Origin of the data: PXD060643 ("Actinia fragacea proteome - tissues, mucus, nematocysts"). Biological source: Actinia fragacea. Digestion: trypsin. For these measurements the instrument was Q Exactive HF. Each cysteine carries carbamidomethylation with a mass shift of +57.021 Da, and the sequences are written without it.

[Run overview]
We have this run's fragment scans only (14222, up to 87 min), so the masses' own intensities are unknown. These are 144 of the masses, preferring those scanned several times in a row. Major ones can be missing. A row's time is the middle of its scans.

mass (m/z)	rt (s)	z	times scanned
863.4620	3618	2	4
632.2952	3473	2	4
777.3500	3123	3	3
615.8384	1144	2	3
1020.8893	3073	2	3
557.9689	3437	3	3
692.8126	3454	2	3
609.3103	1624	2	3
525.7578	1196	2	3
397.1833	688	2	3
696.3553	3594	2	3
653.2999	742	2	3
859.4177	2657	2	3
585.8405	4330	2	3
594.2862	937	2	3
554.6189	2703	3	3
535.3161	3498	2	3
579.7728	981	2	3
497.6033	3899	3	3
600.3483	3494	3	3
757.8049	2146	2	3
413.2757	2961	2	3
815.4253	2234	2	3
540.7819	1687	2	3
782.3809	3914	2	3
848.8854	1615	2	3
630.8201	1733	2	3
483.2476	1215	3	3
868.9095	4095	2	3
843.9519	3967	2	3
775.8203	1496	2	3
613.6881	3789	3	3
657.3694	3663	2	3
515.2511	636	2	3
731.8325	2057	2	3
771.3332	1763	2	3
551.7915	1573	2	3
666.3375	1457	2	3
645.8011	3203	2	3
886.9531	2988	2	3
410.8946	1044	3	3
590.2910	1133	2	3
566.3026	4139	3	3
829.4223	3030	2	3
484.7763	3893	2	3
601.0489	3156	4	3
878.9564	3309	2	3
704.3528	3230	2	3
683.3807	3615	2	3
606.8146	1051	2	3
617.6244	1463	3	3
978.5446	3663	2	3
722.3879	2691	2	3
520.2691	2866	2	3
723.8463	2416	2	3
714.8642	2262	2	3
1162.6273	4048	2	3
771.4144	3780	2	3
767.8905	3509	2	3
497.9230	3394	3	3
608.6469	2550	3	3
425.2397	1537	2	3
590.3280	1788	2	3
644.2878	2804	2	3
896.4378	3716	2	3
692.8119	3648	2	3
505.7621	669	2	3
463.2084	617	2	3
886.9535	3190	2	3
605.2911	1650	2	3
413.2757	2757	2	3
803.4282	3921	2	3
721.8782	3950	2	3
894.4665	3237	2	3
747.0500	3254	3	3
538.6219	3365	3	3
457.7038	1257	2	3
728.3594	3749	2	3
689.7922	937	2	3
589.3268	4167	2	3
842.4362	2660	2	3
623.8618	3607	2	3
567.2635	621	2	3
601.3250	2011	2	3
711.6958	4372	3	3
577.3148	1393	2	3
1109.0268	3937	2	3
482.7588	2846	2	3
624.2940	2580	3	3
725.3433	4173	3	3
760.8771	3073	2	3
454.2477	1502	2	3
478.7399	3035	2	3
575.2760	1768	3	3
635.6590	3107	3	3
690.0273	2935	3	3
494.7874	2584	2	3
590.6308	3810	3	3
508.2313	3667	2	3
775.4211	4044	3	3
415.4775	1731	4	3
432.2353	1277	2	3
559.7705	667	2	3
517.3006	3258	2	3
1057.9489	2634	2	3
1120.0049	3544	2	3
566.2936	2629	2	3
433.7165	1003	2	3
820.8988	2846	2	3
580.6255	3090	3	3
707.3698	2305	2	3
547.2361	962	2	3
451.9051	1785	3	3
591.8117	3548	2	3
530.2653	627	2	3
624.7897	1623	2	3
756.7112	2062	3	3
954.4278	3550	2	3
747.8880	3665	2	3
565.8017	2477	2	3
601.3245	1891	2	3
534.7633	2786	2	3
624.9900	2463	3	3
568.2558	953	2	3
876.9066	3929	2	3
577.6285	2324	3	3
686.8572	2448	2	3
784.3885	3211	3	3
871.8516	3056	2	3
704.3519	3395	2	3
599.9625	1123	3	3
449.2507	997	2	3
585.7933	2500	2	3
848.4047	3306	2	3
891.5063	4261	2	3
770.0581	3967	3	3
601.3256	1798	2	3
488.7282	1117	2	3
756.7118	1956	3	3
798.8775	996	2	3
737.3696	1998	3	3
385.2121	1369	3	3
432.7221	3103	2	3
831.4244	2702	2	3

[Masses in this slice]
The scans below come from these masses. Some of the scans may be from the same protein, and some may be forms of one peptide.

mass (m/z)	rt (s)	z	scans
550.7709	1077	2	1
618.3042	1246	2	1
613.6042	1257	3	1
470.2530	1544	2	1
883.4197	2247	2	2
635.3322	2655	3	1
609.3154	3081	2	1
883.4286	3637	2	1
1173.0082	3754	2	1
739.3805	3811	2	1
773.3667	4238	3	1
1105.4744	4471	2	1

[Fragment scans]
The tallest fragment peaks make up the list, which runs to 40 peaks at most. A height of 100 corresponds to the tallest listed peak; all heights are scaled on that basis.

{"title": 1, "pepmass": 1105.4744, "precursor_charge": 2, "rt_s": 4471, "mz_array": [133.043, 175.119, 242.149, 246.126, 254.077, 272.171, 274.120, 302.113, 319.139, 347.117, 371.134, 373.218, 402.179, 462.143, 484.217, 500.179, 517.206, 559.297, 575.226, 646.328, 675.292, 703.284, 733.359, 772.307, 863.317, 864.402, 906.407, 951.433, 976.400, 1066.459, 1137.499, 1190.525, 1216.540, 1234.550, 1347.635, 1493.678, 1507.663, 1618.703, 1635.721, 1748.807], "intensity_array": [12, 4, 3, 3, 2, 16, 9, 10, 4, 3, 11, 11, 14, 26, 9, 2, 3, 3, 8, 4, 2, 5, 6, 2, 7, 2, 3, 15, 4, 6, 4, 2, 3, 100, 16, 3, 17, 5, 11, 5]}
Fragment annotation:
1234.55 y11
462.14 b3
1507.66 y13
272.17 y2
1347.64 y12
951.43 y8
402.18 internal-CLQ
133.04 imm. C(cam)
1635.72 y14
373.22 y3
302.11 b2
274.12 a2
575.23 b4
863.32 b6
733.36 y6
1066.46 y9
1748.81 y15
1618.70 y14-NH3
703.28 b5
976.40 b7
646.33 y5
1137.50 y10
175.12 y1
347.12 internal-WC
1216.54 y11-H2O
559.30 y4
242.15 internal-LQ
864.40 y7
675.29 a5
Ranking:
#1 DWCLQCLPADSMSSWTPR | 0.99
Source protein: von Willebrand factor D and EGF domain-containing protein-like (LOC116304055, A0A6P8IRQ8, Actinia tenebrosa)

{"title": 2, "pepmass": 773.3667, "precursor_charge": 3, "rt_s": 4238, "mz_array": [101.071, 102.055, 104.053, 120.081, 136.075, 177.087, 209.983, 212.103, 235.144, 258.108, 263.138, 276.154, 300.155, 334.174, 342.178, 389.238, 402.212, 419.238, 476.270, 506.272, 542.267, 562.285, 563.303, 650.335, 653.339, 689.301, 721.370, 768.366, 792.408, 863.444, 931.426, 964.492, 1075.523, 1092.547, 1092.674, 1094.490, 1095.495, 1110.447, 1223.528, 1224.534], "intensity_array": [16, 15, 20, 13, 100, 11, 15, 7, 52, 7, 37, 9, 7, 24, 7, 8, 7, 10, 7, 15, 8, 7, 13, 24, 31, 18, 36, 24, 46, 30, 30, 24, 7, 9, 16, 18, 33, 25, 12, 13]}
Fragment annotation: no assignments
Ranking: unidentified
Some peaks fit a peptide that may have been co-isolated: RADQAM[Oxidation]YEELYYDFSPFR (3+), giving y3 419.24, y4 506.27, b5 542.27, y5 653.34, b6 689.30, y6 768.37, y7 931.43, y8 1094.49, b9 1110.45, b10 1223.53

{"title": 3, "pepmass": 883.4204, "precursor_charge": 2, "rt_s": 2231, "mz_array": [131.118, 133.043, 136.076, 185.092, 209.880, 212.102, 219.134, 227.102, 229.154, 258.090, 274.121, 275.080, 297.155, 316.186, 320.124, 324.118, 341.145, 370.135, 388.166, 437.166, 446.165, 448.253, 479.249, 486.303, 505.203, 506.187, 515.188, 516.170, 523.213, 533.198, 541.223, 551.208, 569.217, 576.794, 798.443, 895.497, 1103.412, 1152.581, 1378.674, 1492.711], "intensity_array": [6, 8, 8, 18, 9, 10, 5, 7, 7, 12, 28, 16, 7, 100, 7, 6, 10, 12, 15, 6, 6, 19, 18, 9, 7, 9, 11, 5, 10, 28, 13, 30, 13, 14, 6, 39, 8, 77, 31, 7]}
Fragment annotation:
1152.58 y10
895.50 y8
1378.67 y12
274.12 b2
448.25 y8^2
388.17 b3
576.79 y10^2
341.15 internal-NPE
486.30 y4
133.04 imm. C(cam)
1492.71 y13
798.44 y7
Ranking:
#1 ICNPEPCPPNTPTLR | 0.90
Source protein: A disintegrin and metalloproteinase with thrombospondin motifs 18-like (LOC116295494, A0A6P8HS17, Actinia tenebrosa)

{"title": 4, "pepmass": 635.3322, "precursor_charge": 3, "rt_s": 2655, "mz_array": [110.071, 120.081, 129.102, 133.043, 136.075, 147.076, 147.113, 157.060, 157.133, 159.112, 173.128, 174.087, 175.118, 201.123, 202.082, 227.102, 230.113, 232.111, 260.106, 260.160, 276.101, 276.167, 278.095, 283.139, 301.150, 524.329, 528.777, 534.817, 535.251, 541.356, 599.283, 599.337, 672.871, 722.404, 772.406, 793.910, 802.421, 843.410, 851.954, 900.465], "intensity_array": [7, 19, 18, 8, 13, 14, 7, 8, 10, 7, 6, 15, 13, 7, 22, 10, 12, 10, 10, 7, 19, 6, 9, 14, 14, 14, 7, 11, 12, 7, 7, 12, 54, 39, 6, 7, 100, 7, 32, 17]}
Fragment annotation:
802.42 y13^2
672.87 y11^2
722.40 y12^2
851.95 y14^2
202.08 b2
120.08 imm. F
174.09 a2
283.14 b3-H2O
301.15 b3
524.33 y4-NH3
175.12 y1
599.34 y10^2
534.82 y9^2
232.11 internal-VC-CO
260.11 internal-VC
133.04 imm. C(cam)
541.36 y4
793.91 y13-NH3^2
Ranking:
#1 NSVCVFEQNTAIPLRR | 0.99
Source protein: Amine oxidase (LOC116308551, A0A6P8J5B0, Actinia tenebrosa)

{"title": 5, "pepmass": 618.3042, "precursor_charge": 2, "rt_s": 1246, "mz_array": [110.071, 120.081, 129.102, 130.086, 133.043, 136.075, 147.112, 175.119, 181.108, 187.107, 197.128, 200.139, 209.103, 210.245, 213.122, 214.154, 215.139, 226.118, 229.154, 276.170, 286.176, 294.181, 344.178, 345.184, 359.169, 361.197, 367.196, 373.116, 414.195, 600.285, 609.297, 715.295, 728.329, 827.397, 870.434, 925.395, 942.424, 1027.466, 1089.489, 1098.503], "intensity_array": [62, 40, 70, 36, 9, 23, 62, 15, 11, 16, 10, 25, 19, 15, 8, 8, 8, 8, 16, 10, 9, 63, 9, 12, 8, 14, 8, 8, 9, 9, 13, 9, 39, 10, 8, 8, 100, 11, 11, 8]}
Fragment annotation:
942.42 b8
129.10 y1-H2O
294.18 y2
147.11 y1
120.08 imm. F
728.33 b6
130.09 y1-NH3
200.14 a2
609.30 parent-H2O^2
1089.49 b9
827.40 b7
276.17 y2-H2O
925.40 b8-NH3
Ranking:
#1 NINRDDVDFK | 0.90
Source protein: Ankyrin-3-like (LOC116290152, A0A6P8H994, Actinia tenebrosa)

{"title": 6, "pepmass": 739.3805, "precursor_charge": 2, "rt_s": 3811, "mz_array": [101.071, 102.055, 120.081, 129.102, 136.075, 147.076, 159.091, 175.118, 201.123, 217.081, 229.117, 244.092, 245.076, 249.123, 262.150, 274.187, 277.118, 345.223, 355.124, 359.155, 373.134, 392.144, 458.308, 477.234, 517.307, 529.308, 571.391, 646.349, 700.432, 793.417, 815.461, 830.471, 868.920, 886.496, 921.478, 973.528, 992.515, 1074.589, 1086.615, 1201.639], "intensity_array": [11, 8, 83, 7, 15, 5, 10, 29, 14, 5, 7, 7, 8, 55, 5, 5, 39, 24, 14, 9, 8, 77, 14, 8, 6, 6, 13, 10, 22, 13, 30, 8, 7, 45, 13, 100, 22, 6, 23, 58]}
Fragment annotation:
973.53 y9
120.08 imm. F
392.14 b3
1201.64 y11
249.12 a2
886.50 y8
277.12 b2
815.46 y7
175.12 y1
345.22 y3
1086.62 y10
700.43 y6
458.31 y4
201.12 internal-LS
571.39 y5
102.06 imm. E
245.08 internal-ED
229.12 internal-DL
217.08 internal-ED-CO
274.19 y2
Ranking:
#1 FEDLSADEILAVR | 0.99
Source protein: Amine oxidase (LOC116308551, A0A6P8J5B0, Actinia tenebrosa)

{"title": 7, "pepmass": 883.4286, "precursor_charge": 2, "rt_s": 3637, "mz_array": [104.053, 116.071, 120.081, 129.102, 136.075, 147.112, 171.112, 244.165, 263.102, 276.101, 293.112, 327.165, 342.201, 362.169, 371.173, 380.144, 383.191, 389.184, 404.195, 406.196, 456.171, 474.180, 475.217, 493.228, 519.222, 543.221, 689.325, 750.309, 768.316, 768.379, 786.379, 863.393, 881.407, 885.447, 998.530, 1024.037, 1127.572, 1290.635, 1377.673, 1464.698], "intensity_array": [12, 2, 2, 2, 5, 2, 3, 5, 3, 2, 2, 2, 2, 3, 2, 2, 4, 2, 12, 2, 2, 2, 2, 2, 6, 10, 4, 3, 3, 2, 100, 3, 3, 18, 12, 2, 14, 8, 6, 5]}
Fragment annotation:
786.38 y7
885.45 y8
1127.57 y10
404.20 y3
104.05 imm. M
998.53 y9
543.22 internal-PGIDC
519.22 y4
244.17 y2
689.33 y6
383.19 internal-PGID
768.32 b7
750.31 b7-H2O
171.11 b2
881.41 b8
863.39 b8-H2O
129.10 y1-H2O
147.11 y1
342.20 internal-ELV
120.08 imm. F
Ranking:
#1 LGM[Oxidation]SSFELVPGIDCPK | 0.99
Source protein: Amine oxidase (LOC116308551, A0A6P8J5B0, Actinia tenebrosa)

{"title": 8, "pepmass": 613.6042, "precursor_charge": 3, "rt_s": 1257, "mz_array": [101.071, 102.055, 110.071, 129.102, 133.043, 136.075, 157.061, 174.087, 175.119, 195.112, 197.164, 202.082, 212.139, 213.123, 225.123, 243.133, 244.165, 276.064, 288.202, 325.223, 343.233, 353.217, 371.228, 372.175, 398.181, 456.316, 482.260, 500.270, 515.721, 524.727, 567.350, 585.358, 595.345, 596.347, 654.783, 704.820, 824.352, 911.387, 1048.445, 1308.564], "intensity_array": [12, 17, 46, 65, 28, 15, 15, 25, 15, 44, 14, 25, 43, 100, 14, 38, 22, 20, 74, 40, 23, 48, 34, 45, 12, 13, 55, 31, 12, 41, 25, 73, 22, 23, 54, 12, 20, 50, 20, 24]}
Fragment annotation:
288.20 y2
654.78 y11^2
911.39 y8
110.07 imm. H
524.73 y9^2
133.04 imm. C(cam)
202.08 b2
174.09 a2
1308.56 y11
1048.45 y9
824.35 y7
102.06 imm. E
136.08 imm. Y
175.12 y1
515.72 y9-H2O^2
398.18 internal-PYH
Ranking:
#1 NSETVPYHSSSSCDLR | 0.90
Source protein: A disintegrin and metalloproteinase with thrombospondin motifs 18-like (LOC116295494, A0A6P8HS17, Actinia tenebrosa)

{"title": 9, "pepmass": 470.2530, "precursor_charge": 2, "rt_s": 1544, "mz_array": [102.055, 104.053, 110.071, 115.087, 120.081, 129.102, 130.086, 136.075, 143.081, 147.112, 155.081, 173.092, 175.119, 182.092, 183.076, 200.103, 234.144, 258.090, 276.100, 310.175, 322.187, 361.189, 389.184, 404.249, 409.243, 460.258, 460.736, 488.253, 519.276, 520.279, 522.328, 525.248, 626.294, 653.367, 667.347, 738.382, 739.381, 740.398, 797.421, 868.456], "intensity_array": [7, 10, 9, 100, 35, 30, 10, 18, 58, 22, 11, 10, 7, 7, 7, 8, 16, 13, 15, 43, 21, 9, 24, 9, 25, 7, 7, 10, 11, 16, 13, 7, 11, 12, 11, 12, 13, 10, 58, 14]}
Fragment annotation:
115.09 a2
797.42 y7
143.08 b2
310.18 y2
129.10 y1-H2O
409.24 y3
389.18 internal-GSMI
147.11 y1
136.08 imm. Y
276.10 internal-GSM
868.46 y8
522.33 y4
258.09 internal-GSM-H2O
653.37 y5
104.05 imm. M
130.09 y1-NH3
740.40 y6
200.10 b3
182.09 b3-H2O
Ranking:
#1 AAGSMIVYK | 0.99
Source protein: A disintegrin and metalloproteinase with thrombospondin motifs 18-like (LOC116295494, A0A6P8HS17, Actinia tenebrosa)

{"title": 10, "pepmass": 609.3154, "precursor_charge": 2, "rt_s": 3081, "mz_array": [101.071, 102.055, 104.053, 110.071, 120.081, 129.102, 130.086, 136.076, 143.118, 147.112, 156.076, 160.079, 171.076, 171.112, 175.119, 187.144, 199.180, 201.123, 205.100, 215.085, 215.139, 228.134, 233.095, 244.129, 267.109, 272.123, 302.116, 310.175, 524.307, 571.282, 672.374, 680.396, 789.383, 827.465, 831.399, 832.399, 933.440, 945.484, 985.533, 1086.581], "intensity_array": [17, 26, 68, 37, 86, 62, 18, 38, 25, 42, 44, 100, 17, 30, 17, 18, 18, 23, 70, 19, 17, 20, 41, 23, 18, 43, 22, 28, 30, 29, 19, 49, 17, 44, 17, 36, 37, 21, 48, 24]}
Fragment annotation:
120.08 imm. F
205.10 a2
104.05 imm. M
129.10 y1-H2O
680.40 y6
985.53 y9
827.47 y7
147.11 y1
233.10 b2
136.08 imm. Y
524.31 y4
310.18 y2
1086.58 y10
201.12 internal-VT
302.12 b3-H2O
215.09 b2-H2O
187.14 internal-TL-CO
130.09 y1-NH3
215.14 internal-TL
Ranking:
#1 MTSAFGVTLYK | 0.99
Source protein: Retinoid-inducible serine carboxypeptidase (LOC116295736, A0A6P8I3Y2, Actinia tenebrosa)

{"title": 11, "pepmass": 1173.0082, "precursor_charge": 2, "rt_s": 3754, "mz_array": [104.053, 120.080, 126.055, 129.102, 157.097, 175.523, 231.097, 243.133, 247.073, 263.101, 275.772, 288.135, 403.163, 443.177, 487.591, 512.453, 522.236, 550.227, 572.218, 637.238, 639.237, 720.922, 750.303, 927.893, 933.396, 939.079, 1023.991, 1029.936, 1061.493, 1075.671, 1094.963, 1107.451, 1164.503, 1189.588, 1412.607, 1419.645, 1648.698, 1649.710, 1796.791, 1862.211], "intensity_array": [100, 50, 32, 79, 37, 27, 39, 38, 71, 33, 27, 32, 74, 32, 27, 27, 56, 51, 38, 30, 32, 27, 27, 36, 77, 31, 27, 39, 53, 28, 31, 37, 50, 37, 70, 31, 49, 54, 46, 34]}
Fragment annotation:
104.05 imm. M
129.10 a2
933.40 y8
403.16 b4
247.07 internal-MD
1412.61 b12
522.24 a5
1649.71 y14 M+1
1061.49 y9
550.23 b5
120.08 imm. F
1164.50 parent-NH3^2
1648.70 y14
231.10 internal-ET
243.13 y2-H2O
572.22 internal-PETDE
1189.59 y10
157.10 b2
1107.45 b19^2
927.89 b16^2
263.10 internal-DF
443.18 internal-PETD
288.14 b3
1419.65 y12
1094.96 y18^2
Ranking:
#1 GVMDFFNDDDKKPETDETEI | 0.99
Source protein: Ankyrin-3-like (LOC116290152, A0A6P8H994, Actinia tenebrosa)

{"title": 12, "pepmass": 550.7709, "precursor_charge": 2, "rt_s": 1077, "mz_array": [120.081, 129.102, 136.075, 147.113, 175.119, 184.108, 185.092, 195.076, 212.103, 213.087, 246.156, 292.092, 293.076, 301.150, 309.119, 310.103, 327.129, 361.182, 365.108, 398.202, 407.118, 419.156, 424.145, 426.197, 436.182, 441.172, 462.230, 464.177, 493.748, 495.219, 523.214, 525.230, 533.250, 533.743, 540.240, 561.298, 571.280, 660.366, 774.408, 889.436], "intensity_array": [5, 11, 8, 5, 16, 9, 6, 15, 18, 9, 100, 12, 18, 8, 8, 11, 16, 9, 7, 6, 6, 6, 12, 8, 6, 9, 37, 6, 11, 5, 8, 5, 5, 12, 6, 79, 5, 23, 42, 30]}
Fragment annotation:
246.16 y2
561.30 y5
774.41 y7
462.23 y4
889.44 y8
660.37 y6
212.10 b2
175.12 y1
327.13 b3
195.08 b2-NH3
424.15 b4-NH3
310.10 b3-NH3
493.75 y9^2
361.18 y3
184.11 a2
441.17 b4
213.09 internal-PD
309.12 b3-H2O
426.20 internal-PDNV
523.21 b5-NH3
185.09 internal-PD-CO
540.24 b5
Ranking:
#1 NPDNVVTDAR | 0.99
Source protein: Ankyrin-3-like (LOC116290152, A0A6P8H994, Actinia tenebrosa)

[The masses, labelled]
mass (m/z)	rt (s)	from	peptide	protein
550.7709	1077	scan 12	NPDNVVTDAR	Ankyrin-3-like (A0A6P8H994)
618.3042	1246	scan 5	NINRDDVDFK	Ankyrin-3-like (A0A6P8H994)
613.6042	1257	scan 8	NSETVPYHSSSSCDLR	A disintegrin and metalloproteinase with thrombospondin motifs 18-like (A0A6P8HS17)
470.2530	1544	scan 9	AAGSMIVYK	A disintegrin and metalloproteinase with thrombospondin motifs 18-like (A0A6P8HS17)
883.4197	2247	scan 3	ICNPEPCPPNTPTLR	A disintegrin and metalloproteinase with thrombospondin motifs 18-like (A0A6P8HS17)
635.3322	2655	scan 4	NSVCVFEQNTAIPLRR	Amine oxidase (A0A6P8J5B0)
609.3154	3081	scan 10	MTSAFGVTLYK	Retinoid-inducible serine carboxypeptidase (A0A6P8I3Y2)
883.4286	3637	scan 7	LGM[Oxidation]SSFELVPGIDCPK	Amine oxidase (A0A6P8J5B0)
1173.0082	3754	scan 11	GVMDFFNDDDKKPETDETEI	Ankyrin-3-like (A0A6P8H994)
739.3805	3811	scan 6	FEDLSADEILAVR	Amine oxidase (A0A6P8J5B0)
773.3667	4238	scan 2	unknown	-
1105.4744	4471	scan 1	DWCLQCLPADSMSSWTPR	von Willebrand factor D and EGF domain-containing protein-like (A0A6P8IRQ8)

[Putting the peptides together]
- Scans 3, 8 and 9: 3 peptides of A disintegrin and metalloproteinase with thrombospondin motifs 18-like (LOC116295494, A0A6P8HS17, Actinia tenebrosa). These scans cover residues 582-596, 604-619 and 747-755 of its 1188 residues.
- Scans 4, 6 and 7: 3 peptides of Amine oxidase (LOC116308551, A0A6P8J5B0, Actinia tenebrosa). These scans cover residues 86-98, 428-443 and 464-479 of its 801 residues.
- Scans 5, 11 and 12: 3 peptides of Ankyrin-3-like (LOC116290152, A0A6P8H994, Actinia tenebrosa). These scans cover residues 1255-1264, 1485-1494 and 1608-1627 of its 1627 residues.